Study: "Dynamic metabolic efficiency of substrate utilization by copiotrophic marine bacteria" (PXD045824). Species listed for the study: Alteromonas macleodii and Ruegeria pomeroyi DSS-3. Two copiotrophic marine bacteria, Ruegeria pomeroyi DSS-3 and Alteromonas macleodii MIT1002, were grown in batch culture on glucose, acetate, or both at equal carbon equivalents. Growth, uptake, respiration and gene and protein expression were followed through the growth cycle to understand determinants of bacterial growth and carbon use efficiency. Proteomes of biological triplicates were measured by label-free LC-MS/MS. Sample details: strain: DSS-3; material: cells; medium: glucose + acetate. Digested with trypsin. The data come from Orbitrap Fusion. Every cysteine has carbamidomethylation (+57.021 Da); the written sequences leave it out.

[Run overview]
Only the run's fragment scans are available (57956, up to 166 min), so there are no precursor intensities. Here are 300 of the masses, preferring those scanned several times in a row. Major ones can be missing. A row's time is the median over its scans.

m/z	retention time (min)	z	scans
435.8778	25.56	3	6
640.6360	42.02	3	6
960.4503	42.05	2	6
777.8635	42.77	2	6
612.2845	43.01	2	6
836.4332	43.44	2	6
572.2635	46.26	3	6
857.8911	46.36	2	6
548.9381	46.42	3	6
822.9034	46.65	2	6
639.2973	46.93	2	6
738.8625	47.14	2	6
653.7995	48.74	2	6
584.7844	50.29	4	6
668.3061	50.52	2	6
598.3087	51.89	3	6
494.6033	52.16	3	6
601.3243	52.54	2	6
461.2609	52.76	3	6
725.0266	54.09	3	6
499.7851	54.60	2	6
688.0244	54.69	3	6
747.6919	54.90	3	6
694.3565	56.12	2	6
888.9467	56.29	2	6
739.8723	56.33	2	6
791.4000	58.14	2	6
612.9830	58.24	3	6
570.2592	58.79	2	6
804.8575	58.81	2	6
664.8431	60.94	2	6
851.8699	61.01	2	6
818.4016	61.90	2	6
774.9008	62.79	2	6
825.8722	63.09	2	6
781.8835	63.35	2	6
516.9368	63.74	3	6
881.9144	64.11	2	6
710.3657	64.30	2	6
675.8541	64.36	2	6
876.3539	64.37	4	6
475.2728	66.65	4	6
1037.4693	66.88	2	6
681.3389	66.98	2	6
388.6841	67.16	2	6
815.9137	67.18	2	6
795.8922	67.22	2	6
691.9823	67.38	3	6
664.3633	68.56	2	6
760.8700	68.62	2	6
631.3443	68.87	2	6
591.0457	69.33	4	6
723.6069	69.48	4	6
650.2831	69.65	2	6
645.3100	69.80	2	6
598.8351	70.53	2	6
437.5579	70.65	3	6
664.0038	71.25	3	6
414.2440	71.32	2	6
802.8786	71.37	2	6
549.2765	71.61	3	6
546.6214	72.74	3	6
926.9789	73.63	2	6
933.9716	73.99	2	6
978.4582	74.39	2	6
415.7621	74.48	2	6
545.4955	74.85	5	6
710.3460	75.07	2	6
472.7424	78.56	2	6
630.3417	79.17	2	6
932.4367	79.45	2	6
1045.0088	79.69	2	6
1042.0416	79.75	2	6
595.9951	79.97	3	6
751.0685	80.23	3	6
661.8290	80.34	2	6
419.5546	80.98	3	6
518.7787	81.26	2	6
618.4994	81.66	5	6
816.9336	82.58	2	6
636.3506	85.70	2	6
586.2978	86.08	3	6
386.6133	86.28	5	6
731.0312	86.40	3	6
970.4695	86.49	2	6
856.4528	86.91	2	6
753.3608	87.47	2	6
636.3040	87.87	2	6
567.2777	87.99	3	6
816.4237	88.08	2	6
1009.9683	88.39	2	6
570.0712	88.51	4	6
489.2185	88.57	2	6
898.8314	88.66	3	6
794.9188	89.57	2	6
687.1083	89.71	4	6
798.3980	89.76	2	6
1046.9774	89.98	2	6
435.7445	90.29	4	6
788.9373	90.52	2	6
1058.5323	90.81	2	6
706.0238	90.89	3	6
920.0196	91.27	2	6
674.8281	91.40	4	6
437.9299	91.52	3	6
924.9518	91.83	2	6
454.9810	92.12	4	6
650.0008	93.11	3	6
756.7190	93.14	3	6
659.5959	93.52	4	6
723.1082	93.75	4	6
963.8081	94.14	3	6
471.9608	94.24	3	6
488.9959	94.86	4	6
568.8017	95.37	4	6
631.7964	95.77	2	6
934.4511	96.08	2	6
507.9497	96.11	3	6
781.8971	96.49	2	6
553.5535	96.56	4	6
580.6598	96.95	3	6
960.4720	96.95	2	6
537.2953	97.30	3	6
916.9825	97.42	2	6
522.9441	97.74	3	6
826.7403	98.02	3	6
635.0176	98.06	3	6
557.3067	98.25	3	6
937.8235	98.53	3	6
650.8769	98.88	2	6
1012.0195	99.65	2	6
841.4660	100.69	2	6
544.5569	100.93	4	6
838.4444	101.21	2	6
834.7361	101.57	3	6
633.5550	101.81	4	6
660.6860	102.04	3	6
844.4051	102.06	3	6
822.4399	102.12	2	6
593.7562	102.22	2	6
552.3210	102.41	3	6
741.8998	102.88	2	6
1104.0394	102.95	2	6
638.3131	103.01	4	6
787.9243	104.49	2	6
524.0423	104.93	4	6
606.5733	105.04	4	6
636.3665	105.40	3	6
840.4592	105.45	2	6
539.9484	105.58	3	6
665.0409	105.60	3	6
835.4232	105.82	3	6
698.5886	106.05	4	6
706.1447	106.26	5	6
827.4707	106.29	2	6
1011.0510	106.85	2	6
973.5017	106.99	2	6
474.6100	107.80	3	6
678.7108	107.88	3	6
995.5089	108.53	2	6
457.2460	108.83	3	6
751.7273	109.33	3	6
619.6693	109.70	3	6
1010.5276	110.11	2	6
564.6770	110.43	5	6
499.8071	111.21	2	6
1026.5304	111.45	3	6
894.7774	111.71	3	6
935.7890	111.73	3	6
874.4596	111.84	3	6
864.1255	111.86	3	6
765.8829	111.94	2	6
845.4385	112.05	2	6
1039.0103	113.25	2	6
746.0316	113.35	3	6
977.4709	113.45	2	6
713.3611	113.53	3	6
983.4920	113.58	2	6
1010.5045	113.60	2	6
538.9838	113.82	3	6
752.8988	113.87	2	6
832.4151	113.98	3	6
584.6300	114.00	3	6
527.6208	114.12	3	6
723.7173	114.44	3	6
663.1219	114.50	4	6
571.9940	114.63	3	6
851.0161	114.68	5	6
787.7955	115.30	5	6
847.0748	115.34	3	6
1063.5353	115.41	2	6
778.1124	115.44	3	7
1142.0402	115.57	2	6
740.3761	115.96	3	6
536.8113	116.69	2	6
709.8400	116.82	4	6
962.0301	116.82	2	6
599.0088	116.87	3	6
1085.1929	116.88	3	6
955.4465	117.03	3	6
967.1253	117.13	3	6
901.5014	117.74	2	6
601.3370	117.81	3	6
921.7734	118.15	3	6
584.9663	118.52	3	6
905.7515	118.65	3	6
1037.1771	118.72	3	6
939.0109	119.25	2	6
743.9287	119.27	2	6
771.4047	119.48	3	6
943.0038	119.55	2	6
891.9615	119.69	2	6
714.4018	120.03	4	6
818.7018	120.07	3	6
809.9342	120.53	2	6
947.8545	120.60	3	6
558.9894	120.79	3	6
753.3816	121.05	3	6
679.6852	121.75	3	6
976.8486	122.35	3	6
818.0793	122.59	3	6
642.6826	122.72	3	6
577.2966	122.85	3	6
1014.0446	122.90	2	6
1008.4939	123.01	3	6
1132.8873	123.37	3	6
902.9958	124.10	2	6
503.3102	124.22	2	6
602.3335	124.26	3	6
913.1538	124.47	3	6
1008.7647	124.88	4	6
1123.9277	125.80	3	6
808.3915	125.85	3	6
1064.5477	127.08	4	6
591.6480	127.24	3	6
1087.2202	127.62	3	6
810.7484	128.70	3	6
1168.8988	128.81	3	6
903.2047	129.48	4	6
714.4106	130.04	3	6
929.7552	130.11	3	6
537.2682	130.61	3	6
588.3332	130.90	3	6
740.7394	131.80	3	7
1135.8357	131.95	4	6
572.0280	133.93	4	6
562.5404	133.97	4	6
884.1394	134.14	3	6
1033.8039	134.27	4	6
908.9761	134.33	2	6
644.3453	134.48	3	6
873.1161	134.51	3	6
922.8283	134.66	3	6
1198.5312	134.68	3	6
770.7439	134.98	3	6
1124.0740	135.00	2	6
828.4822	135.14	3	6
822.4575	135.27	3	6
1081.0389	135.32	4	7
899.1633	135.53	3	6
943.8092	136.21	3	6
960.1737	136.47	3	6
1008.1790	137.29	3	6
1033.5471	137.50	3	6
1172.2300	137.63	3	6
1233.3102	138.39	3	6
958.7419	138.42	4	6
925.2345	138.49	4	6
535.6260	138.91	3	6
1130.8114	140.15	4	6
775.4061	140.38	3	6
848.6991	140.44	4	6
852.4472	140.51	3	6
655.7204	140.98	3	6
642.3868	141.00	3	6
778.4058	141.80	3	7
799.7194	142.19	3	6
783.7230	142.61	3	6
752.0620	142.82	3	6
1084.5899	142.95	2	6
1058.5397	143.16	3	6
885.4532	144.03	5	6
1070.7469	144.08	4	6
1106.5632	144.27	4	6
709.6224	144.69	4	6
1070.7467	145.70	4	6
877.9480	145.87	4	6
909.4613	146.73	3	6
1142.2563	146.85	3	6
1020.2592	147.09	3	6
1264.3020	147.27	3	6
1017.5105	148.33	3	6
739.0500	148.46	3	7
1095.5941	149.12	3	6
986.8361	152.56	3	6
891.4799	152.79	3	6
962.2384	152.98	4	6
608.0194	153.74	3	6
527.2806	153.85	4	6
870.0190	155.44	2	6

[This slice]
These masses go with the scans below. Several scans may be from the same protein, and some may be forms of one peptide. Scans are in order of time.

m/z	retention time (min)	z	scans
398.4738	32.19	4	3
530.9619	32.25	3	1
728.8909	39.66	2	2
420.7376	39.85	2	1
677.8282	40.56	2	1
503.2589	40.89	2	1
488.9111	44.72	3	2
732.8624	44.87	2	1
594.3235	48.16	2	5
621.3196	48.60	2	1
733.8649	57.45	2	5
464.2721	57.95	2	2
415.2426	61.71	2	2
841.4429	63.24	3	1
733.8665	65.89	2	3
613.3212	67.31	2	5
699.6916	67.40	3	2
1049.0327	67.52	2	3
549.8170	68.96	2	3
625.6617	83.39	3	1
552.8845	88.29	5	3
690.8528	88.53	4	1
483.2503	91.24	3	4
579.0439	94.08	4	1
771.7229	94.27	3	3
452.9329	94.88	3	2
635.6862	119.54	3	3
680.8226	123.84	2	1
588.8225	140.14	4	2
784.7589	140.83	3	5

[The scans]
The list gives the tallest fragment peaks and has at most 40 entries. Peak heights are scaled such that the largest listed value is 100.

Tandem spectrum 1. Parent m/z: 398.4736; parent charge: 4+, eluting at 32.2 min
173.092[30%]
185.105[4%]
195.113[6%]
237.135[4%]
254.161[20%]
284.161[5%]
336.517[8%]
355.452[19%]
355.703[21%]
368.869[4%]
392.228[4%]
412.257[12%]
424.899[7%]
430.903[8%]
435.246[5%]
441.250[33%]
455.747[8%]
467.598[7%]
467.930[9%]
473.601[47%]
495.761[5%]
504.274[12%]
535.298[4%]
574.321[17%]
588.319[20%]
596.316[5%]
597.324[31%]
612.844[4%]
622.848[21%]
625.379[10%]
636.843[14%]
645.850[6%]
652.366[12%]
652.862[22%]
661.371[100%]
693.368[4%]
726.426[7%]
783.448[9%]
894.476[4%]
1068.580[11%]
Identified fragments: 412.257: y4 | 625.379: y6 +GR | 726.426: y7 +T | 783.448: y8 +G | 392.228: y8²⁺ | 1068.580: y11 +PST | 612.844: y12²⁺ +R | 661.371: y13²⁺ +P | 441.250: y13³⁺ | 473.601: y14³⁺ +P | 355.452: y14⁴⁺ | 173.092: b2 +TA | 652.366: y13-H2O²⁺ | 652.862: y13-NH3²⁺ | 195.113: int PP | 254.161: int PR | 535.298: int PPRPS | 596.316: int PRPSTG | 355.703: y14⁴⁺ 13C
Proposed peptides:
1) TAPPRPSTGTGRPPAK | 0.99
From: Peptidyl-tRNA hydrolase (pth, Q5LV91)

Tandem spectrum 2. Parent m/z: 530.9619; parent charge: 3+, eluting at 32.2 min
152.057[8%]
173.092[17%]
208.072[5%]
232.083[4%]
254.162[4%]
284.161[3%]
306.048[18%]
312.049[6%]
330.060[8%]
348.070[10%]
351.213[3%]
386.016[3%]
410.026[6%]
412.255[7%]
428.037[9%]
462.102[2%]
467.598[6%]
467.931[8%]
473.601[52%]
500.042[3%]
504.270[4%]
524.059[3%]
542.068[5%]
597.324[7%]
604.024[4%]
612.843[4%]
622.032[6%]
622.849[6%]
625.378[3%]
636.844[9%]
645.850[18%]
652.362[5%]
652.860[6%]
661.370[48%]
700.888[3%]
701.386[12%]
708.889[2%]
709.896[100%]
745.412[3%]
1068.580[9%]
Same neutral mass as scan 1, in a different charge state and at about the same time. Shared peaks include scan 1's b2, y4, y6, y11, y12²⁺, y13²⁺ and y14³⁺.
Identified fragments: 412.255: y4 | 625.378: y6 +GR | 1068.580: y11 | 612.843: y12²⁺ +R | 661.370: y13²⁺ +P | 709.896: y14²⁺ +P | 473.601: y14³⁺ | 745.412: y15²⁺ +A | 173.092: b2 +TA | 652.362: y13-H2O²⁺ | 652.860: y13-NH3²⁺ | 700.888: y14-H2O²⁺ | 701.386: y14-NH3²⁺ | 254.162: int PR | 351.213: int PPR
Proposed peptides:
1) TAPPRPSTGTGRPPAK | 0.90
From: Peptidyl-tRNA hydrolase (pth, Q5LV91)

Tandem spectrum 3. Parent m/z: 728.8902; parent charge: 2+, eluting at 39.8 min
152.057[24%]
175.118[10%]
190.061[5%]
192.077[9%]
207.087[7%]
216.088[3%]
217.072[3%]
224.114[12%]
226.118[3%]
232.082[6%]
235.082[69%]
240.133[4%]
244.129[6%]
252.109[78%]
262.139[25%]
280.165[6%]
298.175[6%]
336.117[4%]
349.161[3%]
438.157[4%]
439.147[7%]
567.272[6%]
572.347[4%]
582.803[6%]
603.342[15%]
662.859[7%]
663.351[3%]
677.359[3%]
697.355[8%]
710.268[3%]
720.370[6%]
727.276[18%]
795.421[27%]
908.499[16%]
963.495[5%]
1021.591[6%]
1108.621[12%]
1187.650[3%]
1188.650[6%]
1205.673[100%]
Identified fragments: 175.118: y1 +R | 795.421: y7 | 908.499: y8 +I | 1021.591: y9 +L | 1108.621: y10 +S | 1205.673: y11 +P | 603.342: y11²⁺ | 252.109: b2 +NH | 349.161: b3 +P | 1188.650: y11-NH3 | 662.859: y12-H2O²⁺ | 663.351: y12-NH3²⁺ | 235.082: b2-NH3 | 224.114: a2 | 280.165: int PSL-H2O | 298.175: int PSL
Proposed peptides:
1) NHPSLIGAQHQVR | 0.99
From: Type I secretion outer membrane protein, TolC family (SPO1240, Q5LU19)

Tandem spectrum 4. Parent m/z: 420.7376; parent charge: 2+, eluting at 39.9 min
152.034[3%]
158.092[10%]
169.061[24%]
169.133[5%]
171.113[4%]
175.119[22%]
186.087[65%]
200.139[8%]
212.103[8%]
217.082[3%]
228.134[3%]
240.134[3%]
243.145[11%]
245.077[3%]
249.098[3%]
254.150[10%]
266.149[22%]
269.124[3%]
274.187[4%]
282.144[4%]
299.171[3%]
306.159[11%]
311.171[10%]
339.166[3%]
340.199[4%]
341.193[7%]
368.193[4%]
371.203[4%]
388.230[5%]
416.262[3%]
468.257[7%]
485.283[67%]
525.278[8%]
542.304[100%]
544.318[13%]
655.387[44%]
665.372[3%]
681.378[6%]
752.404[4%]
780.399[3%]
Identified fragments: 175.119: y1 +R | 274.187: y2 +V | 388.230: y3 +N | 485.283: y4 +P | 243.145: y4²⁺ | 542.304: y5 +G | 655.387: y6 +L | 186.087: b2 +AN | 299.171: b3 +L | 371.203: y3-NH3 | 468.257: y4-NH3 | 525.278: y5-NH3 | 752.404: y7-NH3 | 169.061: b2-NH3 | 282.144: b3-NH3 | 339.166: b4-NH3 | 158.092: a2 | 171.113: int LG | 200.139: int NL-CO | 212.103: int PN | 228.134: int NL | 269.124: int GPN | 311.171: int PNV | 368.193: int GPNV
Proposed peptides:
1) ANLGPNVR | 0.99
From: Type I secretion outer membrane protein, TolC family (SPO1240, Q5LU19)

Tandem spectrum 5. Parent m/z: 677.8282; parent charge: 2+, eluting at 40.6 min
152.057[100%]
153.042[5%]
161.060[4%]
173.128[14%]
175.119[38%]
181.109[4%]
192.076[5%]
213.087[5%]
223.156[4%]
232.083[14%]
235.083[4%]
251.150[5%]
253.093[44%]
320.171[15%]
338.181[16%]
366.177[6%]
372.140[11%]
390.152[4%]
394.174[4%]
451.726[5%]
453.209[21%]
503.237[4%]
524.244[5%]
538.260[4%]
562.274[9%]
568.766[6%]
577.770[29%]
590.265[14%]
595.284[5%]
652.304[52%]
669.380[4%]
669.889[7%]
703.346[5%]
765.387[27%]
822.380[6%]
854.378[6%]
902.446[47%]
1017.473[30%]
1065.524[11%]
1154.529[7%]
Identified fragments: 175.119: y1 +R | 524.244: y4 +AYD | 595.284: y5 +A | 652.304: y6 +G | 765.387: y7 +I | 1017.473: y9 +DH | 1154.529: y10 +H | 577.770: y10²⁺ | 338.181: b3 +SIH | 453.209: b4 +D | 590.265: b5 +H | 703.346: b6 +I | 902.446: b9 +GAA | 451.726: b9²⁺ | 568.766: y10-H2O²⁺ | 320.171: b3-H2O | 173.128: a2 | 562.274: a5 | 223.156: int IH-CO | 251.150: int IH | 253.093: int HD | 366.177: int IHD | 390.152: int HDH | 503.237: int IHDH
Proposed peptides:
1) SIHDHIGAAYDR | 0.99
From: Peptidyl-tRNA hydrolase (pth, Q5LV91)

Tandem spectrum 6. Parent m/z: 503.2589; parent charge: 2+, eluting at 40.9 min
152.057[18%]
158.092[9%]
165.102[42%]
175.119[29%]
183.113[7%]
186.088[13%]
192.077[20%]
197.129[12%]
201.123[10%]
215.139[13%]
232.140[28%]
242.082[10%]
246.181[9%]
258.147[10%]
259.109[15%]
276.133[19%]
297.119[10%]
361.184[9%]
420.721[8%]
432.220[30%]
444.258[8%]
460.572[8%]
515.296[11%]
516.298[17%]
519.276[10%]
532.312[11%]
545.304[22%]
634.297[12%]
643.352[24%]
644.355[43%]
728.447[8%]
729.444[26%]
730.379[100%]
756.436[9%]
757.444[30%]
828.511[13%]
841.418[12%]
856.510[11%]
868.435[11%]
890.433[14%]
Identified fragments: 175.119: y1 +R | 232.140: y2 +G | 361.184: y3 +E | 432.220: y4 +A | 545.304: y5 +I | 730.379: y7 +GQ | 276.133: b2 +FQ | 158.092: y1-NH3 | 841.418: y8-NH3 | 420.721: y8-H2O²⁺ | 259.109: b2-NH3
Proposed peptides:
1) FQGQIAEGR | 0.99
From: Peptidyl-tRNA hydrolase (pth, Q5LV91)

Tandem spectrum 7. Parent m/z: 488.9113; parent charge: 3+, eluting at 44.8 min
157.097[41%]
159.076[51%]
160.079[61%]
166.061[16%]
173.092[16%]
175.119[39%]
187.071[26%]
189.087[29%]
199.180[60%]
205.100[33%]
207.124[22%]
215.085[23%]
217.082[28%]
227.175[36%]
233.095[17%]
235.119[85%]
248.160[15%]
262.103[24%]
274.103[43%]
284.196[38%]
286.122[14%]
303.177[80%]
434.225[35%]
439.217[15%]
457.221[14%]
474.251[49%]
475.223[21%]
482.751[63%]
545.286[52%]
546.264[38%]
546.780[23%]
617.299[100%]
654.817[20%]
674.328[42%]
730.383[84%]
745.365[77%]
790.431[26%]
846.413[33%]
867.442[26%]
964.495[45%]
Identified fragments: 175.119: y1 +R | 303.177: y3 +GA | 475.223: y5 +GD | 546.264: y6 +A | 617.299: y7 +A | 730.383: y8 +L | 867.442: y9 +H | 434.225: y9²⁺ | 964.495: y10 +P | 482.751: y10²⁺ | 546.780: y12²⁺ +GA | 654.817: y14²⁺ +SE | 157.097: b2 +GV | 159.076: int EG-CO | 187.071: int EG | 189.087: int SE-CO | 207.124: int PH-CO | 217.082: int SE | 235.119: int PH | 274.103: int SEG
Proposed peptides:
1) GVSEGAPHLAAGDGAR | 0.99
From: Peptidyl-tRNA hydrolase (pth, Q5LV91)
Another precursor seems to contribute: MTAEAPAMR [z=2] - 233.095: b2 | 474.251: y4 | 545.286: y5 | 674.328: y6 | 745.365: y7 | 846.413: y8

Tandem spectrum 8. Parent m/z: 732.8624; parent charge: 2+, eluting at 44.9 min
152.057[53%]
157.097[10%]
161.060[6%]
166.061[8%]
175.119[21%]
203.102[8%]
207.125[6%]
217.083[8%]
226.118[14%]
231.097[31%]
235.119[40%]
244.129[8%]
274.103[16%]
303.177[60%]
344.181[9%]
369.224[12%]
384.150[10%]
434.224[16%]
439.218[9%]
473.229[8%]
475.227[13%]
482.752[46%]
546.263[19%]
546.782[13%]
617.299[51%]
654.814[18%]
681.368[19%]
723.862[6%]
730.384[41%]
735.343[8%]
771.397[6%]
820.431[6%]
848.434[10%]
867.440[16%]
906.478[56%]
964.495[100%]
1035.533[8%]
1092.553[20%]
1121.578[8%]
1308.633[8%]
Same neutral mass as scan 7, in a different charge state and at about the same time. Recurring here: scan 7's y7, y8, y9, y9²⁺, y10, y10²⁺, y12²⁺ and y14²⁺.
Identified fragments: 175.119: y1 +R | 303.177: y3 +GA | 475.227: y5 +GD | 546.263: y6 +A | 617.299: y7 +A | 730.384: y8 +L | 867.440: y9 +H | 434.224: y9²⁺ | 964.495: y10 +P | 482.752: y10²⁺ | 1035.533: y11 +A | 1092.553: y12 +G | 546.782: y12²⁺ | 1308.633: y14 +SE | 654.814: y14²⁺ | 157.097: b2 +GV | 244.129: b3 +S | 735.343: b8 | 848.434: b9 +L | 226.118: b3-H2O | 820.431: a9 | 723.862: precursor-H2O²⁺ | 207.125: int PH-CO | 217.083: int SE | 235.119: int PH | 274.103: int SEG
Proposed peptides:
1) GVSEGAPHLAAGDGAR | 0.99
From: Peptidyl-tRNA hydrolase (pth, Q5LV91)
Another precursor seems to contribute: TELSQPQPTNPPR [z=2] - 231.097: b2 | 344.181: b3 | 369.224: y3 | 681.368: y6 | 906.478: y8

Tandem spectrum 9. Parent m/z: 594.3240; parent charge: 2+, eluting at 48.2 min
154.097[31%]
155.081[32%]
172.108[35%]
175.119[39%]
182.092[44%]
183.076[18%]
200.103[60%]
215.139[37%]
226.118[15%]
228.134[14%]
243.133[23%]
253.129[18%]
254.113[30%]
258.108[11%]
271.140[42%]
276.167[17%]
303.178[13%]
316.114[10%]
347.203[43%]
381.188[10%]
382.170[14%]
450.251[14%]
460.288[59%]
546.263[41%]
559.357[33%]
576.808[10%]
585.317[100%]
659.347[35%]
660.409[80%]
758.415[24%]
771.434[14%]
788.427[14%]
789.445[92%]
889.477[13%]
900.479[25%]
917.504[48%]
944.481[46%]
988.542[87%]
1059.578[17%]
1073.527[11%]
Identified fragments: 175.119: y1 +R | 276.167: y2 +T | 347.203: y3 +A | 460.288: y4 +L | 559.357: y5 +V | 660.409: y6 +T | 789.445: y7 +E | 917.504: y8 +Q | 988.542: y9 +A | 1059.578: y10 +A | 200.103: b2 +QA | 271.140: b3 +A | 771.434: y7-H2O | 900.479: y8-NH3 | 450.251: y8-H2O²⁺ | 182.092: b2-H2O | 183.076: b2-NH3 | 253.129: b3-H2O | 254.113: b3-NH3 | 381.188: b4-H2O | 382.170: b4-NH3 | 172.108: a2 | 585.317: precursor-H2O²⁺ | 258.108: int QE
Proposed peptides:
1) QAAQETVLATR | 0.99
From: Type I secretion outer membrane protein, TolC family (SPO1240, Q5LU19)

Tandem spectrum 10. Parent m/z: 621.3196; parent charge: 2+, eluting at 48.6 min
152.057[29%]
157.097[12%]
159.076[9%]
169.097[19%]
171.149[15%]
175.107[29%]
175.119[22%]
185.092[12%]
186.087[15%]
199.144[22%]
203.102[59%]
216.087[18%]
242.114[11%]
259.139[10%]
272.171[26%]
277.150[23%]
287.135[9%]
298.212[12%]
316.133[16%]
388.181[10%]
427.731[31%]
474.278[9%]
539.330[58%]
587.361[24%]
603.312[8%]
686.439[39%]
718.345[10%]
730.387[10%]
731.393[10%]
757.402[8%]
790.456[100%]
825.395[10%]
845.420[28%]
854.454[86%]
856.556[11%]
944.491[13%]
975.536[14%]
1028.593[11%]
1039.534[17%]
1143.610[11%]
Identified fragments: 175.119: y1 +R | 272.171: y2 +P | 539.330: y5 +PGL | 757.402: y7 +AM[Oxidation] | 854.454: y8 +P | 427.731: y8²⁺ | 1039.534: y10 +GQ | 203.102: b2 +TT | 388.181: b4 +GQ | 790.456: y8-CH4SO | 975.536: y10-CH4SO | 185.092: b2-H2O | 242.114: b3-H2O | 175.107: a2 | 159.076: int TG | 169.097: int PA | 186.087: int GQ | 287.135: int TGQ | 316.133: int PAM[Oxidation]
Proposed peptides:
1) TTGQPAM[Oxidation]PGLPR | 0.99
From: Type I secretion outer membrane protein, TolC family (SPO1240, Q5LU19)

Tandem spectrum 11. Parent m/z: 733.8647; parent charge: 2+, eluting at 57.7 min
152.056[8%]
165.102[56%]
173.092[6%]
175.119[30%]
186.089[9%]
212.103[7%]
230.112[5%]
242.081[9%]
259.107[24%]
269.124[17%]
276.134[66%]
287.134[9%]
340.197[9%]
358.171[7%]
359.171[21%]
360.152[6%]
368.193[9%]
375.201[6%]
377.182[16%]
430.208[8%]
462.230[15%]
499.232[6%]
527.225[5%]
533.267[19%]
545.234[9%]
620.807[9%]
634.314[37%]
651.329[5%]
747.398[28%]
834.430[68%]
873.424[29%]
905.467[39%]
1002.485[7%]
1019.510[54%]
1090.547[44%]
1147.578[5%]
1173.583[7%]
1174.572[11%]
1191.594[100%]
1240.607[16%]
Identified fragments: 175.119: y1 +R | 375.201: y3 +AE | 462.230: y4 +S | 533.267: y5 +A | 634.314: y6 +T | 747.398: y7 +L | 834.430: y8 +S | 905.467: y9 +A | 1019.510: y10 +N | 1090.547: y11 +A | 1191.594: y12 +T | 276.134: b2 +FQ | 377.182: b3 +T | 287.134: y2-NH3 | 358.171: y3-NH3 | 1002.485: y10-NH3 | 1173.583: y12-H2O | 1174.572: y12-NH3 | 651.329: y13-H2O²⁺ | 259.107: b2-NH3 | 359.171: b3-H2O | 360.152: b3-NH3 | 430.208: b4-H2O | 545.234: b5-NH3 | 173.092: int TA | 186.089: int AN | 212.103: int QT-H2O | 230.112: int QT
Proposed peptides:
1) FQTANASLTASAER | 0.99
From: Type I secretion outer membrane protein, TolC family (SPO1240, Q5LU19)

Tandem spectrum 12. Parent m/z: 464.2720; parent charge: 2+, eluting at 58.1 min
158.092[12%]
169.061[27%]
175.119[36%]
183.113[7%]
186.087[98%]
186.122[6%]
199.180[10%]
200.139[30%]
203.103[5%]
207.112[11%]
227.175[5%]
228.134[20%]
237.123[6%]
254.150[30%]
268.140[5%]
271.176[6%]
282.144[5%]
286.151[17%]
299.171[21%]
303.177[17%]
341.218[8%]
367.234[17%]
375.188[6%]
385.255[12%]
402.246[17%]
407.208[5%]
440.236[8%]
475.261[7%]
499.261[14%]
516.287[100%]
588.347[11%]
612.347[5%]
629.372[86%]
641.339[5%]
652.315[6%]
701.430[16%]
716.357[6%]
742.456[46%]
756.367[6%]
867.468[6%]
Identified fragments: 175.119: y1 +R | 303.177: y2 +Q | 402.246: y3 +V | 516.287: y4 +N | 629.372: y5 +L | 742.456: y6 +L | 186.087: b2 +AN | 299.171: b3 +L | 286.151: y2-NH3 | 499.261: y4-NH3 | 612.347: y5-NH3 | 169.061: b2-NH3 | 282.144: b3-NH3 | 158.092: a2 | 271.176: a3 | 199.180: int LL-CO | 227.175: int LL
Proposed peptides:
1) ANLLNVQR | 0.99
From: Type I secretion outer membrane protein, TolC family (SPO1240, Q5LU19)
Another precursor seems to contribute: NIILATGAR [z=2] - 228.134: b2 | 341.218: b3 | 475.261: y5 | 588.347: y6 | 701.430: y7

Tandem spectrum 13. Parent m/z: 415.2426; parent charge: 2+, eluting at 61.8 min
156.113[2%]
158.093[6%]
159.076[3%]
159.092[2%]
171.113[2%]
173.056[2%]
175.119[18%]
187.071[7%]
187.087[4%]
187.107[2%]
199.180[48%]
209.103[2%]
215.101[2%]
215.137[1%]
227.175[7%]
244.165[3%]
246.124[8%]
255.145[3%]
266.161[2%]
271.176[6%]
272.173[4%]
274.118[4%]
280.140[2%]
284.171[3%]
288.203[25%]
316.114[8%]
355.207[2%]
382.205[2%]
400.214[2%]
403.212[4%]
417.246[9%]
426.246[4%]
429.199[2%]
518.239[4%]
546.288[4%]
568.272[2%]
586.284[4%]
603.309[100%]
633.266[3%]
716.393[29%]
Identified fragments: 175.119: y1 +R | 288.203: y2 +L | 417.246: y3 +E | 546.288: y4 +E | 603.309: y5 +G | 716.393: y6 +L | 227.175: b2 +LL | 158.093: y1-NH3 | 271.176: y2-NH3 | 400.214: y3-NH3 | 586.284: y5-NH3 | 199.180: a2 | 159.076: int GE-CO | 171.113: int LG | 187.071: int GE | 316.114: int GEE | 429.199: int LGEE
Proposed peptides:
1) LLGEELR | 0.99
From: Type I secretion outer membrane protein, TolC family (SPO1240, Q5LU19)

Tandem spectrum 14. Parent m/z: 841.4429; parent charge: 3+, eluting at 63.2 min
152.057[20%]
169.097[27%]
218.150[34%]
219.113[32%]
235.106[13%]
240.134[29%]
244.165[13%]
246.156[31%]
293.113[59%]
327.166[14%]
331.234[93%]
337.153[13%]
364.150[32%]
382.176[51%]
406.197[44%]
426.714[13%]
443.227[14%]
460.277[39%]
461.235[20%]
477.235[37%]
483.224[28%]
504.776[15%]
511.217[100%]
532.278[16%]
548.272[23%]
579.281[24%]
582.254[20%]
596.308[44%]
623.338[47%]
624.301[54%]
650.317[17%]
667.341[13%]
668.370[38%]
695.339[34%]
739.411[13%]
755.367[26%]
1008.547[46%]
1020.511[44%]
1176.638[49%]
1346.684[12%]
Identified fragments: 246.156: y2 +AR | 668.370: y6 | 739.411: y7 +A | 1008.547: y10 +PAT | 504.776: y10²⁺ | 1176.638: y12 +PA | 755.367: b7 | 426.714: b8²⁺ +P | 1020.511: b10 +PA | 623.338: y13-H2O²⁺ | 240.134: int APA | 327.166: int PAAS
Proposed peptides:
1) TPARAEEPPAPAASPAPATAPLPDAR | 0.90
From: Peptidyl-tRNA hydrolase (pth, Q5LV91)

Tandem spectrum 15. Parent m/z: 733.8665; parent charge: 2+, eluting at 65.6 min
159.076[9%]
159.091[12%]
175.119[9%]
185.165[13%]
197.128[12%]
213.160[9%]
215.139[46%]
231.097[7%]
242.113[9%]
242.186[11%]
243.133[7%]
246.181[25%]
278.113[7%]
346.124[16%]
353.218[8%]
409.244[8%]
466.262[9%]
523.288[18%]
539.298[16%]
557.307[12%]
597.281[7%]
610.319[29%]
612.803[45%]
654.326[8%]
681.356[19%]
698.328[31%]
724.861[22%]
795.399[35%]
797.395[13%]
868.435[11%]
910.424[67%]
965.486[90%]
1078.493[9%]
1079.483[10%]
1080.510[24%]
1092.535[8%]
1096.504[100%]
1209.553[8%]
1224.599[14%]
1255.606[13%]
Identified fragments: 175.119: y1 +R | 1092.535: b11 | 724.861: precursor-H2O²⁺
Proposed peptides:
1) FQTANASLTASAER | 0.60
2) PKGM[Oxidation]WQRTYQR | 0.05
From: Type I secretion outer membrane protein, TolC family (SPO1240, Q5LU19), if the peptide is right
Another precursor seems to contribute: SATEDPAVTMAYGR [z=2] - 159.076: b2 | 597.281: y5 | 698.328: y6 | 797.395: y7 | 868.435: y8 | 965.486: y9 | 1080.510: y10 | 1209.553: y11

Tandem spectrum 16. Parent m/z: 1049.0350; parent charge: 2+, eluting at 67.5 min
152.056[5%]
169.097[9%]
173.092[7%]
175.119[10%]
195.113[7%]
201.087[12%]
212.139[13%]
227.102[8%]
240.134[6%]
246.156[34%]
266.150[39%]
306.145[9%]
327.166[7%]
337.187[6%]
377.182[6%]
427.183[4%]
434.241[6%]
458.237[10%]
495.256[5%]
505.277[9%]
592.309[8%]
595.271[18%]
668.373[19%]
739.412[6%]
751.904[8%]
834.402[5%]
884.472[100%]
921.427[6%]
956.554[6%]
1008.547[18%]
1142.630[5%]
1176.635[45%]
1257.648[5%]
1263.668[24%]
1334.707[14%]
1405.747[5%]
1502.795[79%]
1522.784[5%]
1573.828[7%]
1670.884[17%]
Against scan 14, this peptide measures about 425.25 Da lighter. The peaks in common include scan 14's y2, y6, y7, y10 and y12. Shifted by that mass: scan 14's b10 to 595.271 (b6 here).
Identified fragments: 175.119: y1 +R | 246.156: y2 +A | 458.237: y4 +PD | 668.373: y6 +PL | 739.412: y7 +A | 1008.547: y10 +PAT | 1176.635: y12 +PA | 1263.668: y13 +S | 1334.707: y14 +A | 1405.747: y15 +A | 1502.795: y16 +P | 751.904: y16²⁺ | 1573.828: y17 +A | 1670.884: y18 +P | 884.472: y19²⁺ +P | 201.087: b2 +AE | 427.183: b4 +EP | 595.271: b6 +PA | 834.402: b9 +PAA | 921.427: b10 +S | 173.092: a2 | 169.097: int PA | 195.113: int PP | 227.102: int EP | 240.134: int APA | 266.150: int PPA | 327.166: int PAAS | 337.187: int PAPA | 434.241: int PPAPA | 495.256: int PAPAAS | 505.277: int PPAPAA
Proposed peptides:
1) AEEPPAPAASPAPATAPLPDAR | 0.99
From: Peptidyl-tRNA hydrolase (pth, Q5LV91)

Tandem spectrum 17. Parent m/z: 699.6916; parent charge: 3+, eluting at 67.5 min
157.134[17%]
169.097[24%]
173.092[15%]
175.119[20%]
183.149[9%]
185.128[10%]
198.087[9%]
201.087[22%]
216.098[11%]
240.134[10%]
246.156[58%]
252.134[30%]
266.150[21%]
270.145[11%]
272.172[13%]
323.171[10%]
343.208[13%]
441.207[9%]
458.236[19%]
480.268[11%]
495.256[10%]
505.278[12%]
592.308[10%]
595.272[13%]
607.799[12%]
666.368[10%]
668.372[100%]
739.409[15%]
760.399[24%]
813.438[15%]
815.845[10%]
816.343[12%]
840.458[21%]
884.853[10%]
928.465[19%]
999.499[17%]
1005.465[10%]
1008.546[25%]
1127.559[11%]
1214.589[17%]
Same neutral mass as scan 16, in a different charge state and at about the same time. Shared peaks include that scan's b2, b6, y1, y2, y4, y6, y7 and y10.
Identified fragments: 175.119: y1 +R | 246.156: y2 +A | 458.236: y4 +PD | 668.372: y6 +PL | 739.409: y7 +A | 840.458: y8 +T | 1008.546: y10 +PA | 201.087: b2 +AE | 595.272: b6 | 441.207: y4-NH3 | 173.092: a2 | 169.097: int PA | 240.134: int APA | 252.134: int PAT-H2O | 266.150: int PPA | 270.145: int PAT | 495.256: int PAPAAS | 505.278: int PPAPAA
Proposed peptides:
1) AEEPPAPAASPAPATAPLPDAR | 0.90
From: Peptidyl-tRNA hydrolase (pth, Q5LV91)

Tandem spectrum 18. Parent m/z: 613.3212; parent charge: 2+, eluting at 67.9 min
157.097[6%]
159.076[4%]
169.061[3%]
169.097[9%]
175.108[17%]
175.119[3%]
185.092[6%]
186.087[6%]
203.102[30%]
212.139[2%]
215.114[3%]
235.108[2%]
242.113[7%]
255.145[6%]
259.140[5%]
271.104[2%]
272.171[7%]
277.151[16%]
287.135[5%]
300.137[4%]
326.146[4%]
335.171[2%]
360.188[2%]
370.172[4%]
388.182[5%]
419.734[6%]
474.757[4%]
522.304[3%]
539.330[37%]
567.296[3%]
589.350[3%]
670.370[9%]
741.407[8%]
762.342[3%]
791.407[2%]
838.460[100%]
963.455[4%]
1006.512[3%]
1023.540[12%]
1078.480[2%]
Compared with scan 10, the neutral mass is about 16.00 Da lighter. The peaks in common include scan 10's b2, b4, y1, y2 and y5. Shifted by that mass, divided by the ion's charge: that scan's y7 to 741.407, y8 to 838.460, y8²⁺ to 419.734, y10 to 1023.540.
Identified fragments: 175.119: y1 +R | 272.171: y2 +P | 539.330: y5 +PGL | 670.370: y6 +M | 741.407: y7 +A | 838.460: y8 +P | 419.734: y8²⁺ | 1023.540: y10 +GQ | 203.102: b2 +TT | 388.182: b4 +GQ | 255.145: y2-NH3 | 522.304: y5-NH3 | 1006.512: y10-NH3 | 185.092: b2-H2O | 242.113: b3-H2O | 370.172: b4-H2O | 175.108: a2 | 360.188: a4 | 159.076: int TG | 169.097: int PA | 186.087: int GQ | 287.135: int TGQ | 300.137: int PAM | 567.296: int PAMPGL
Proposed peptides:
1) TTGQPAMPGLPR | 0.99
From: Type I secretion outer membrane protein, TolC family (SPO1240, Q5LU19)

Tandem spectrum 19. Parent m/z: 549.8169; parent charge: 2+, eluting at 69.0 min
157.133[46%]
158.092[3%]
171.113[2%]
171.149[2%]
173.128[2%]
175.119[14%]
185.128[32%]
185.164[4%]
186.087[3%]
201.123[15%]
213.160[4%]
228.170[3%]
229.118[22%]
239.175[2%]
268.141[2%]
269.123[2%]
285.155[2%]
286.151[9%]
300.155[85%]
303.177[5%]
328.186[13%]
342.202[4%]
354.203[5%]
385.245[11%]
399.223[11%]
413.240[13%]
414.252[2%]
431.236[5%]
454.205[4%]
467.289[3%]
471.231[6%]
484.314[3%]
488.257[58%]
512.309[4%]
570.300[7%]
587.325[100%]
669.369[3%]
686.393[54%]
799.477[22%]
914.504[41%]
Identified fragments: 175.119: y1 +R | 303.177: y2 +Q | 431.236: y3 +Q | 488.257: y4 +G | 587.325: y5 +V | 686.393: y6 +V | 799.477: y7 +L | 914.504: y8 +D | 185.128: b2 +AL | 300.155: b3 +D | 413.240: b4 +L | 512.309: b5 +V | 158.092: y1-NH3 | 286.151: y2-NH3 | 471.231: y4-NH3 | 570.300: y5-NH3 | 669.369: y6-NH3 | 157.133: a2 | 385.245: a4 | 484.314: a5 | 185.164: int LV-CO | 186.087: int GQ | 201.123: int LD-CO | 213.160: int LV | 229.118: int LD | 285.155: int VGQ | 328.186: int DLV | 342.202: int LDL
Proposed peptides:
1) ALDLVVGQQR | 0.99
From: Type I secretion outer membrane protein, TolC family (SPO1240, Q5LU19)

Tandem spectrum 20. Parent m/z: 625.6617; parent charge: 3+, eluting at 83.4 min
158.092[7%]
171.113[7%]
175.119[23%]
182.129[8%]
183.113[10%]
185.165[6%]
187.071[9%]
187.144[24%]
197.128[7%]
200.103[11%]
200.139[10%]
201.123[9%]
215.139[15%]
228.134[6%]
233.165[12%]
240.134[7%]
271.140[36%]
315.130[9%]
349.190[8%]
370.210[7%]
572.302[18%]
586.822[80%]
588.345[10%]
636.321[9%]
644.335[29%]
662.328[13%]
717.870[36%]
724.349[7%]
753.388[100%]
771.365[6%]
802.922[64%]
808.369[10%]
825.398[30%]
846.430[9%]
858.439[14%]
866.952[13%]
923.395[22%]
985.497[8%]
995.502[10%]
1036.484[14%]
Identified fragments: 175.119: y1 +R | 588.345: y6 | 846.430: y8 +EE | 586.822: y11²⁺ +GIR | 644.335: y12²⁺ +D | 717.870: y13²⁺ +F | 753.388: y14²⁺ +A | 802.922: y15²⁺ +V | 866.952: y16²⁺ +Q | 271.140: b3 +AAQ | 370.210: b4 +V | 158.092: y1-NH3 | 985.497: y9-NH3 | 858.439: y16-NH3²⁺ | 171.113: int VA | 187.144: int TL-CO | 197.128: int TL-H2O | 200.103: int AQ | 200.139: int QV-CO | 215.139: int TL | 228.134: int QV
Proposed peptides:
1) AAQVAFDGIREEATLGAR | 0.99
From: Type I secretion outer membrane protein, TolC family (SPO1240, Q5LU19)

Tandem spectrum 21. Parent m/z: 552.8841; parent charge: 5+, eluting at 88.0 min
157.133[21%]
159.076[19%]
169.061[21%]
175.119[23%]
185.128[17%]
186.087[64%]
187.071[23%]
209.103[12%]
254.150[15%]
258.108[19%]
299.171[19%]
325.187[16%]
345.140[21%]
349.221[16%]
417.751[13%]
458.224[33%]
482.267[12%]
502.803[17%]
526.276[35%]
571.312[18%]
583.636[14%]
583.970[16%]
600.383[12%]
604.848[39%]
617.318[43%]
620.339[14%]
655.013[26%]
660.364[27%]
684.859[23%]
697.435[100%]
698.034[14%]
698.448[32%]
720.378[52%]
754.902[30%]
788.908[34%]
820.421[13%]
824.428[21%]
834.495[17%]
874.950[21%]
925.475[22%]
Identified fragments: 175.119: y1 +R | 482.267: y9²⁺ | 620.339: y11²⁺ +YI | 684.859: y12²⁺ +E | 720.378: y13²⁺ +A | 788.908: y14²⁺ +H | 526.276: y14³⁺ | 824.428: y15²⁺ +A | 874.950: y16²⁺ +T | 583.636: y16³⁺ | 925.475: y17²⁺ +T | 617.318: y17³⁺ | 655.013: y18³⁺ +L | 186.087: b2 +AN | 299.171: b3 +L | 169.061: b2-NH3 | 157.133: int LA-CO | 159.076: int AD-CO | 185.128: int LA | 187.071: int AD | 209.103: int AH | 258.108: int ADA | 583.970: y16³⁺ 13C
Proposed peptides:
1) ANLADANGALTTAHAEYINAVGRHPGR | 0.90
From: Type I secretion outer membrane protein, TolC family (SPO1240, Q5LU19)
Another precursor seems to contribute: ISGEALMGDQGFGLHPPTVKR [z=4] - 458.224: b5 | 571.312: b6 | 600.383: y5 | 697.435: y6 | 834.495: y7

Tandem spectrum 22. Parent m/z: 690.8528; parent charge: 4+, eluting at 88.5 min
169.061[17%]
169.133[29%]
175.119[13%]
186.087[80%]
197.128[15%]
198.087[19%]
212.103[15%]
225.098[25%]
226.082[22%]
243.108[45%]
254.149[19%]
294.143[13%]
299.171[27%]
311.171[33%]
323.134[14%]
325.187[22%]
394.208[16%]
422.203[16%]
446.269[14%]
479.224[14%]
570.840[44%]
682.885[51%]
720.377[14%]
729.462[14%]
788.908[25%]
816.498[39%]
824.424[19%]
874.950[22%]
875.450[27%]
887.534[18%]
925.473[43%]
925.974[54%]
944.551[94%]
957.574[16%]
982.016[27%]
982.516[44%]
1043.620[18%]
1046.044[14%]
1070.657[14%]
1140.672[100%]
The same neutral mass as scan 21, in a different charge state. Shared peaks include scan 21's b2, b3, y1, y13²⁺, y14²⁺, y15²⁺, y16²⁺ and y17²⁺.
Identified fragments: 175.119: y1 +R | 720.377: y13²⁺ | 788.908: y14²⁺ +H | 824.424: y15²⁺ +A | 874.950: y16²⁺ +T | 925.473: y17²⁺ +T | 982.016: y18²⁺ +L | 1046.044: y20²⁺ +GA | 186.087: b2 +AN | 299.171: b3 +L | 169.061: b2-NH3 | 243.108: int ANG | 875.450: y16²⁺ 13C | 925.974: y17²⁺ 13C | 982.516: y18²⁺ 13C
Proposed peptides:
1) ANLADANGALTTAHAEYINAVGRHPGR | 0.90
From: Type I secretion outer membrane protein, TolC family (SPO1240, Q5LU19)

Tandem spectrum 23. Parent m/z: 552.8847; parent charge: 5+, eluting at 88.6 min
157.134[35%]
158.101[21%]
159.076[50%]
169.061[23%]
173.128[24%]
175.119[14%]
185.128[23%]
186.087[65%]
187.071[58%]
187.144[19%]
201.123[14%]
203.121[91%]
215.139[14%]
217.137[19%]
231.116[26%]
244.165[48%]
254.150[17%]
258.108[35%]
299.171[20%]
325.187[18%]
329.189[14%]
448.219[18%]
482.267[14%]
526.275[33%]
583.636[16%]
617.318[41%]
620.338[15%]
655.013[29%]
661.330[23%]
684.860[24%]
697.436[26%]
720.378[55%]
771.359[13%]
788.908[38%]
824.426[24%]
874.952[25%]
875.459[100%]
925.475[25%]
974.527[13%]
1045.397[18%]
Same precursor as scan 21. Recurring here: that scan's y14²⁺, y14³⁺, y15²⁺, y16²⁺, y16³⁺, y17²⁺, y17³⁺ and y18³⁺.
Identified fragments: 175.119: y1 +R | 329.189: y3 +PG | 482.267: y9²⁺ | 620.338: y11²⁺ +YI | 684.860: y12²⁺ +E | 720.378: y13²⁺ +A | 788.908: y14²⁺ +H | 526.275: y14³⁺ | 824.426: y15²⁺ +A | 874.952: y16²⁺ +T | 583.636: y16³⁺ | 925.475: y17²⁺ +T | 617.318: y17³⁺ | 655.013: y18³⁺ +L | 186.087: b2 +AN | 299.171: b3 +L | 661.330: b14²⁺ | 169.061: b2-NH3 | 157.134: int LA-CO | 159.076: int AD-CO | 185.128: int LA | 187.071: int AD | 187.144: int LT-CO | 215.139: int LT | 258.108: int ADA
Proposed peptides:
1) ANLADANGALTTAHAEYINAVGRHPGR | 0.99
From: Type I secretion outer membrane protein, TolC family (SPO1240, Q5LU19)

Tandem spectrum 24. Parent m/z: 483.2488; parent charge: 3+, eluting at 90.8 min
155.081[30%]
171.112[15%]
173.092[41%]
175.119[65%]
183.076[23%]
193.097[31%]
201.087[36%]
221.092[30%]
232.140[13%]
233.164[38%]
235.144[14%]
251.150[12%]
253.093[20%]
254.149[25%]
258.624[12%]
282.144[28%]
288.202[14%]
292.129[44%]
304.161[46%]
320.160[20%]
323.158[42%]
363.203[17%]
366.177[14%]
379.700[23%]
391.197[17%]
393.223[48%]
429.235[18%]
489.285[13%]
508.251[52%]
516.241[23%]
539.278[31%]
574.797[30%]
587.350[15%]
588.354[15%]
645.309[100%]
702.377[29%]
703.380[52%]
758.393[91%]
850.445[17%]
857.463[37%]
Identified fragments: 175.119: y1 +R | 393.223: y3 +FA | 508.251: y4 +D | 645.309: y5 +H | 323.158: y5²⁺ | 758.393: y6 +L | 379.700: y6²⁺ | 857.463: y7 +V | 429.235: y7²⁺ | 539.278: y9²⁺ +GY | 574.797: y10²⁺ +A | 201.087: b2 +EA | 183.076: b2-H2O | 282.144: b3-H2O | 173.092: a2 | 171.112: int AV | 193.097: int GY-CO | 221.092: int GY | 251.150: int LH | 253.093: int HD | 292.129: int AGY | 320.160: int GYV | 366.177: int LHD | 391.197: int VAGY
Proposed peptides:
1) EAVAGYVLHDFAR | 0.99
From: Peptidyl-tRNA hydrolase (pth, Q5LV91)

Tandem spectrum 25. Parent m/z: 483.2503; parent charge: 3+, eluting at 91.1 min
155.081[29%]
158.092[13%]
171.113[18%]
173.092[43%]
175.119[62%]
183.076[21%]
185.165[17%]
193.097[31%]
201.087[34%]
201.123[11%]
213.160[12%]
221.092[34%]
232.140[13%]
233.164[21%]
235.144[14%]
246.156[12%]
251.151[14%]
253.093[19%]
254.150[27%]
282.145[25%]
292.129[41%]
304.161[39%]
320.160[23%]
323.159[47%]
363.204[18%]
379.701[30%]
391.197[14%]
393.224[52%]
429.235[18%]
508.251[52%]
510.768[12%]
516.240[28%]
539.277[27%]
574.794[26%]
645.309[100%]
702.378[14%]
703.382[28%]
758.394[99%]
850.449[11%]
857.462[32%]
The same precursor as scan 24 and at about the same time. The peaks in common include scan 24's y5, y5²⁺, y6, y6²⁺, y7, y7²⁺, y9²⁺ and y10²⁺.
Identified fragments: 175.119: y1 +R | 246.156: y2 +A | 393.224: y3 +F | 508.251: y4 +D | 645.309: y5 +H | 323.159: y5²⁺ | 758.394: y6 +L | 379.701: y6²⁺ | 857.462: y7 +V | 429.235: y7²⁺ | 510.768: y8²⁺ +Y | 539.277: y9²⁺ +G | 574.794: y10²⁺ +A | 201.087: b2 +EA | 158.092: y1-NH3 | 183.076: b2-H2O | 282.145: b3-H2O | 173.092: a2 | 171.113: int AV | 185.165: int VL-CO | 193.097: int GY-CO | 213.160: int VL | 221.092: int GY | 251.151: int LH | 253.093: int HD | 292.129: int AGY | 320.160: int GYV | 391.197: int VAGY
Proposed peptides:
1) EAVAGYVLHDFAR | 0.99
From: Peptidyl-tRNA hydrolase (pth, Q5LV91)

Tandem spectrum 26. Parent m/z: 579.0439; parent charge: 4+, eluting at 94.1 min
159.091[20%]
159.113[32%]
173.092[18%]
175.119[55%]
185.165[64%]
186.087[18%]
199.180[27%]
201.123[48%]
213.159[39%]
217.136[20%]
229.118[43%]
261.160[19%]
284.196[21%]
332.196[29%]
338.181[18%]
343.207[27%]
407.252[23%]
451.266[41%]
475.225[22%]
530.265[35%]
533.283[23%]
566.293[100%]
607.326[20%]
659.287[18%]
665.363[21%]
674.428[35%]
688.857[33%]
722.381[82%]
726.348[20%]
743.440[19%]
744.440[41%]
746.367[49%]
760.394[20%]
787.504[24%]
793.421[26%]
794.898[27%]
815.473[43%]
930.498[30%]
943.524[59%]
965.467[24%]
Identified fragments: 175.119: y1 +R | 186.087: b2 +AN
Proposed peptides:
1) ANLADANGALTTAHAEYINAVGR | 0.60
From: Type I secretion outer membrane protein, TolC family (SPO1240, Q5LU19), if the peptide is right
Another precursor seems to contribute: ATEDLELGDAGVDIYR [z=3] - 173.092: b2 | 338.181: y2 | 451.266: y3 | 566.293: y4 | 659.287: b6 | 665.363: y5 | 722.381: y6 | 793.421: y7 | 965.467: y9

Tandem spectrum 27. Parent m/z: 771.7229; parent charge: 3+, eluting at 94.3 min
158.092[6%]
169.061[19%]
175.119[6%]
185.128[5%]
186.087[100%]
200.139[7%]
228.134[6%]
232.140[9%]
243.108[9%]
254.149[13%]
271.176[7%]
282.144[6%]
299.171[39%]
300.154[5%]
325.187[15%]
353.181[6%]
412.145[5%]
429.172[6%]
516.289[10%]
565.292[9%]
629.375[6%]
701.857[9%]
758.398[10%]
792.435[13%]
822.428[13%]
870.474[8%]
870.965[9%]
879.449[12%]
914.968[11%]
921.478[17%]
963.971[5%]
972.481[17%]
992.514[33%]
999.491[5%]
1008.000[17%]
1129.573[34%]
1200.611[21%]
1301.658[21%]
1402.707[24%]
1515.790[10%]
Against scan 22, this peptide measures about 447.24 Da lighter. Shared peaks include scan 22's b2, b3 and y1. Shifted by that mass, divided by the ion's charge: that scan's y14²⁺ to 565.292 (y10²⁺ here), y17²⁺ to 701.857 (y13²⁺ here), y18²⁺ to 758.398 (y14²⁺ here), y20²⁺ to 822.428 (y16²⁺ here).
Identified fragments: 175.119: y1 +R | 232.140: y2 +G | 516.289: y5 +NAV | 629.375: y6 +I | 792.435: y7 +Y | 921.478: y8 +E | 992.514: y9 +A | 1129.573: y10 +H | 565.292: y10²⁺ | 1200.611: y11 +A | 1301.658: y12 +T | 1402.707: y13 +T | 701.857: y13²⁺ | 1515.790: y14 +L | 758.398: y14²⁺ | 822.428: y16²⁺ +GA | 879.449: y17²⁺ +N | 914.968: y18²⁺ +A | 972.481: y19²⁺ +D | 1008.000: y20²⁺ +A | 186.087: b2 +AN | 299.171: b3 +L | 963.971: y19-NH3²⁺ | 999.491: y20-NH3²⁺ | 169.061: b2-NH3 | 282.144: b3-NH3 | 353.181: b4-NH3 | 158.092: a2 | 271.176: a3 | 185.128: int LA | 200.139: int NL-CO | 228.134: int NL | 243.108: int ANG | 300.154: int LAD
Proposed peptides:
1) ANLADANGALTTAHAEYINAVGR | 0.99
From: Type I secretion outer membrane protein, TolC family (SPO1240, Q5LU19)

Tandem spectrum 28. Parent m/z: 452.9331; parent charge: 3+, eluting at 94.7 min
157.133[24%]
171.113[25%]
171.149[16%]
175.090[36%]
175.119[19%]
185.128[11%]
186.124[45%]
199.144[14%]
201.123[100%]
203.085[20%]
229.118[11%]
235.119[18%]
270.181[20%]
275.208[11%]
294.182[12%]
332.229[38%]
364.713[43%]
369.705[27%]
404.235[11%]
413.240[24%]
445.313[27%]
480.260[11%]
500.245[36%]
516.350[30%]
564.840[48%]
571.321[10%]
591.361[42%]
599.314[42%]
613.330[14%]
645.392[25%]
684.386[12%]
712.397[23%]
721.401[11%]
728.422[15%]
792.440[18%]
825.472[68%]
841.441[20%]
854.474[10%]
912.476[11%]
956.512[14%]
Identified fragments: 275.208: y2 +KK | 332.229: y3 +G | 445.313: y4 +L | 516.350: y5 +A | 645.392: y6 +E | 564.840: y10²⁺ | 229.118: b2 +DL | 500.245: b4 +DR | 599.314: b5 +V | 712.397: b6 +L | 841.441: b7 +E | 912.476: b8 +A | 201.123: a2 | 571.321: a5 | 157.133: int AL-CO | 171.113: int LG | 185.128: int AL | 186.124: int GK | 413.240: int VLEA
Proposed peptides:
1) DLDRVLEALGKK | 0.99
From: Type I secretion outer membrane protein, TolC family (SPO1240, Q5LU19)

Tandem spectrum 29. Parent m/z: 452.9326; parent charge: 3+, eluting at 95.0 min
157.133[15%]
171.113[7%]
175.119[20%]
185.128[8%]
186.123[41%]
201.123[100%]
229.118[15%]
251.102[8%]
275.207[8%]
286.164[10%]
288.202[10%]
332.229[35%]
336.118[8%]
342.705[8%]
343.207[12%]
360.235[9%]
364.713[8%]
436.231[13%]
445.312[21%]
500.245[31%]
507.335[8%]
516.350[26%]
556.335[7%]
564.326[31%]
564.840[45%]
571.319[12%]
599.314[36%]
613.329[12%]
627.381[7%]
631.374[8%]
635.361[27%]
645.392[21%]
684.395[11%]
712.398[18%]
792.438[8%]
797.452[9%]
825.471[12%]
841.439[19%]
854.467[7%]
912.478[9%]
The same precursor as scan 28 and at about the same time. The peaks in common include scan 28's b7, b8, y2, y3, y4, y5, y6 and y10²⁺.
Identified fragments: 275.207: y2 +KK | 332.229: y3 +G | 445.312: y4 +L | 516.350: y5 +A | 645.392: y6 +E | 564.840: y10²⁺ | 229.118: b2 +DL | 500.245: b4 +DR | 599.314: b5 +V | 712.398: b6 +L | 841.439: b7 +E | 912.478: b8 +A | 627.381: y6-H2O | 201.123: a2 | 571.319: a5 | 157.133: int AL-CO | 171.113: int LG | 185.128: int AL | 186.123: int GK
Proposed peptides:
1) DLDRVLEALGKK | 0.99
From: Type I secretion outer membrane protein, TolC family (SPO1240, Q5LU19)

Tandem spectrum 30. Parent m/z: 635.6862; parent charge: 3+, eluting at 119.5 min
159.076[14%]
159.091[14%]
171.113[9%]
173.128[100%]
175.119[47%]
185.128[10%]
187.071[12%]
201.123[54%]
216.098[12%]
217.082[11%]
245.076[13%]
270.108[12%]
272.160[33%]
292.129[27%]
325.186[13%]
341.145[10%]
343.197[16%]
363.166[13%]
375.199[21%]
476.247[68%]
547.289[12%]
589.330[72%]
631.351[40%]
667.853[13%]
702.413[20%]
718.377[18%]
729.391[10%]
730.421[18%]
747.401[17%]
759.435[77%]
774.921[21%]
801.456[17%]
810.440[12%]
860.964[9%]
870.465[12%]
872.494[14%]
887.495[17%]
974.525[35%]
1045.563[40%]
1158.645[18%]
Identified fragments: 175.119: y1 +R | 375.199: y3 +AE | 476.247: y4 +T | 589.330: y5 +L | 702.413: y6 +L | 759.435: y7 +G | 887.495: y8 +Q | 974.525: y9 +S | 1045.563: y10 +A | 1158.645: y11 +L | 201.123: b2 +SL | 272.160: b3 +A | 343.197: b4 +A | 747.401: b7 +YQL | 870.465: y8-NH3 | 325.186: b4-H2O | 729.391: b7-H2O | 173.128: a2 | 159.076: int AS | 171.113: int GL | 185.128: int LA | 216.098: int SQ | 292.129: int YQ | 363.166: int AYQ
Proposed peptides:
1) SLAAYQLLASQGLLTAER | 0.99
From: Type I secretion outer membrane protein, TolC family (SPO1240, Q5LU19)

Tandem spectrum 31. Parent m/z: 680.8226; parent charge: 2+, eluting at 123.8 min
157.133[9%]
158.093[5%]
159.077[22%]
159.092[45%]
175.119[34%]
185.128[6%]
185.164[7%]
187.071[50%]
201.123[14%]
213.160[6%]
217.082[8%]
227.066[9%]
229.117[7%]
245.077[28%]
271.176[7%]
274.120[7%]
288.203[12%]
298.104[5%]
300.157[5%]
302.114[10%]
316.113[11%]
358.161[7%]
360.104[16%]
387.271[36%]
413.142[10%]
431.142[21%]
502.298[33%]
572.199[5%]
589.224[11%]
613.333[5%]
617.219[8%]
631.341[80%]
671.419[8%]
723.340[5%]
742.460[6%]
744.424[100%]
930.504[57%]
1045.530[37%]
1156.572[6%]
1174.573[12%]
Identified fragments: 175.119: y1 +R | 288.203: y2 +L | 387.271: y3 +V | 502.298: y4 +D | 631.341: y5 +E | 744.424: y6 +L | 930.504: y7 +W | 1045.530: y8 +D | 1174.573: y9 +E | 187.071: b2 +AD | 316.113: b3 +E | 431.142: b4 +D | 617.219: b5 +W | 158.093: y1-NH3 | 271.176: y2-NH3 | 613.333: y5-H2O | 1156.572: y9-H2O | 298.104: b3-H2O | 159.077: a2 | 589.224: a5 | 185.164: int VL-CO | 213.160: int VL | 217.082: int DE-CO | 227.066: int DE-H2O | 245.077: int DE | 274.120: int DW-CO | 302.114: int DW | 358.161: int LED | 360.104: int DED | 159.092: imm(W)
Proposed peptides:
1) ADEDWLEDVLR | 0.99
From: Peptidyl-tRNA hydrolase (pth, Q5LV91)

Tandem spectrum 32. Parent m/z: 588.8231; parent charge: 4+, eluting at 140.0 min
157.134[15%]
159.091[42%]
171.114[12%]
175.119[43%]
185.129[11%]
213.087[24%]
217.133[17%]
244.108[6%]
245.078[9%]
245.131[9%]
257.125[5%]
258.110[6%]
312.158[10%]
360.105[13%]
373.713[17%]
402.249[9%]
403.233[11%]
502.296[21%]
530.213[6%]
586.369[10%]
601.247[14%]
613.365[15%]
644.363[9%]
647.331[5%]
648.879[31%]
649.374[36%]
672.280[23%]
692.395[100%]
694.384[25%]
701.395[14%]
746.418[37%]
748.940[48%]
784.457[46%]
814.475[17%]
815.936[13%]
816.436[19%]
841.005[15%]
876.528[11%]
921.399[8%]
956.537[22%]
Identified fragments: 175.119: y1 +R | 647.331: y5 | 956.537: y8 +PIV | 613.365: y10²⁺ +LR | 648.879: y11²⁺ +A | 692.395: y12²⁺ +S | 748.940: y13²⁺ +L | 784.457: y14²⁺ +A | 841.005: y15²⁺ +I | 876.528: y16²⁺ +A | 258.110: b3 +AAD | 601.247: b6 +EDV | 672.280: b7 +A | 157.134: int AI-CO | 171.114: int VA | 185.129: int AI | 245.078: int DE | 360.105: int DED | 159.091: imm(W)
Proposed peptides:
1) AADEDVAIALSALRPIVNWTAR | 0.99
From: Type I secretion outer membrane protein, TolC family (SPO1240, Q5LU19)

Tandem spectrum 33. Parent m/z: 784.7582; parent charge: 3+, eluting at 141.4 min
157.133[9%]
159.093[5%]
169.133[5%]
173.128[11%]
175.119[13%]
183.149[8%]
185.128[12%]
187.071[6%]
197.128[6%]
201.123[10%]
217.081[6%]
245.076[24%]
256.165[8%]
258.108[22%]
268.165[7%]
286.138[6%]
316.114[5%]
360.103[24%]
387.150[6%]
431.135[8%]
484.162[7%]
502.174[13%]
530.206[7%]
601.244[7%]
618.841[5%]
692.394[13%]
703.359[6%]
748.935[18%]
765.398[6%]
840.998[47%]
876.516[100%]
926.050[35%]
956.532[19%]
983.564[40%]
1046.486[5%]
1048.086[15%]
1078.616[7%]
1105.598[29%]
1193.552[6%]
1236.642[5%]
Same neutral mass as scan 32, at another charge. The peaks in common include scan 32's b3, b6, y1, y8, y12²⁺, y13²⁺, y15²⁺ and y16²⁺.
Identified fragments: 175.119: y1 +R | 956.532: y8 | 692.394: y12²⁺ | 748.935: y13²⁺ +L | 840.998: y15²⁺ +IA | 876.516: y16²⁺ +A | 926.050: y17²⁺ +V | 983.564: y18²⁺ +D | 1048.086: y19²⁺ +E | 1105.598: y20²⁺ +D | 258.108: b3 +AAD | 387.150: b4 +E | 502.174: b5 +D | 601.244: b6 +V | 484.162: b5-H2O | 157.133: int AI-CO | 173.128: int LS-CO | 185.128: int AI | 187.071: int AD | 201.123: int LS | 217.081: int DE-CO | 245.076: int DE | 256.165: int AIA | 286.138: int DVA | 316.114: int ADE | 360.103: int DED | 159.093: imm(W)
Proposed peptides:
1) AADEDVAIALSALRPIVNWTAR | 0.90
From: Type I secretion outer membrane protein, TolC family (SPO1240, Q5LU19)

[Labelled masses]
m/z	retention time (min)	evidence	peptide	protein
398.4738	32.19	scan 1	TAPPRPSTGTGRPPAK	pth
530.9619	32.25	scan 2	TAPPRPSTGTGRPPAK	pth
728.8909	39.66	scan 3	NHPSLIGAQHQVR	Type I secretion outer membrane protein, TolC family (Q5LU19)
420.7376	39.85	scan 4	ANLGPNVR	Type I secretion outer membrane protein, TolC family (Q5LU19)
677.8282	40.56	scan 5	SIHDHIGAAYDR	pth
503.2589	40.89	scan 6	FQGQIAEGR	pth
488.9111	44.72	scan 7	GVSEGAPHLAAGDGAR	pth
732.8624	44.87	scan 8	GVSEGAPHLAAGDGAR	pth
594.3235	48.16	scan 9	QAAQETVLATR	Type I secretion outer membrane protein, TolC family (Q5LU19)
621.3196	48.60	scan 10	TTGQPAM[Oxidation]PGLPR	Type I secretion outer membrane protein, TolC family (Q5LU19)
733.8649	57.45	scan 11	FQTANASLTASAER	Type I secretion outer membrane protein, TolC family (Q5LU19)
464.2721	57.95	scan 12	ANLLNVQR	Type I secretion outer membrane protein, TolC family (Q5LU19)
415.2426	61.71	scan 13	LLGEELR	Type I secretion outer membrane protein, TolC family (Q5LU19)
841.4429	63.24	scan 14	TPARAEEPPAPAASPAPATAPLPDAR	pth
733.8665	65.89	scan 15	FQTANASLTASAER (uncertain)	Type I secretion outer membrane protein, TolC family (Q5LU19), if the peptide is right
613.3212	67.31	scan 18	TTGQPAMPGLPR	Type I secretion outer membrane protein, TolC family (Q5LU19)
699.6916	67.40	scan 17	AEEPPAPAASPAPATAPLPDAR	pth
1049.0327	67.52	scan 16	AEEPPAPAASPAPATAPLPDAR	pth
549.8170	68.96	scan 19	ALDLVVGQQR	Type I secretion outer membrane protein, TolC family (Q5LU19)
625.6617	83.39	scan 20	AAQVAFDGIREEATLGAR	Type I secretion outer membrane protein, TolC family (Q5LU19)
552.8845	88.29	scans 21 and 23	ANLADANGALTTAHAEYINAVGRHPGR	Type I secretion outer membrane protein, TolC family (Q5LU19)
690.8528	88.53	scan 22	ANLADANGALTTAHAEYINAVGRHPGR	Type I secretion outer membrane protein, TolC family (Q5LU19)
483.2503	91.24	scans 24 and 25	EAVAGYVLHDFAR	pth
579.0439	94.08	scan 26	ANLADANGALTTAHAEYINAVGR (uncertain)	Type I secretion outer membrane protein, TolC family (Q5LU19), if the peptide is right
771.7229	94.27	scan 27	ANLADANGALTTAHAEYINAVGR	Type I secretion outer membrane protein, TolC family (Q5LU19)
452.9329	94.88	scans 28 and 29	DLDRVLEALGKK	Type I secretion outer membrane protein, TolC family (Q5LU19)
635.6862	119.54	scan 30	SLAAYQLLASQGLLTAER	Type I secretion outer membrane protein, TolC family (Q5LU19)
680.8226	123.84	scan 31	ADEDWLEDVLR	pth
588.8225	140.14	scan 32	AADEDVAIALSALRPIVNWTAR	Type I secretion outer membrane protein, TolC family (Q5LU19)
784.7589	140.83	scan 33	AADEDVAIALSALRPIVNWTAR	Type I secretion outer membrane protein, TolC family (Q5LU19)

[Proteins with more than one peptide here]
- Scans 1, 2, 5, 6, 7, 8, 14, 16, 17, 24, 25 and 31: 8 peptides of Peptidyl-tRNA hydrolase (pth, Q5LV91). These scans cover residues 42-50, 116-127, 139-178 and 187-228 of its 239 residues.
- Scans 3, 4, 9, 10, 11, 12, 13, 18, 19, 20, 21, 22, 23, 27, 28, 29, 30, 32 and 33: 14 peptides of Type I secretion outer membrane protein, TolC family (SPO1240, Q5LU19). These scans cover residues 57-78, 121-131, 168-174, 202-240, 252-282, 334-341, 354-367, 370-387, 414-431 and 461-472 of its 472 residues. Scans 15 and 26 may belong here too.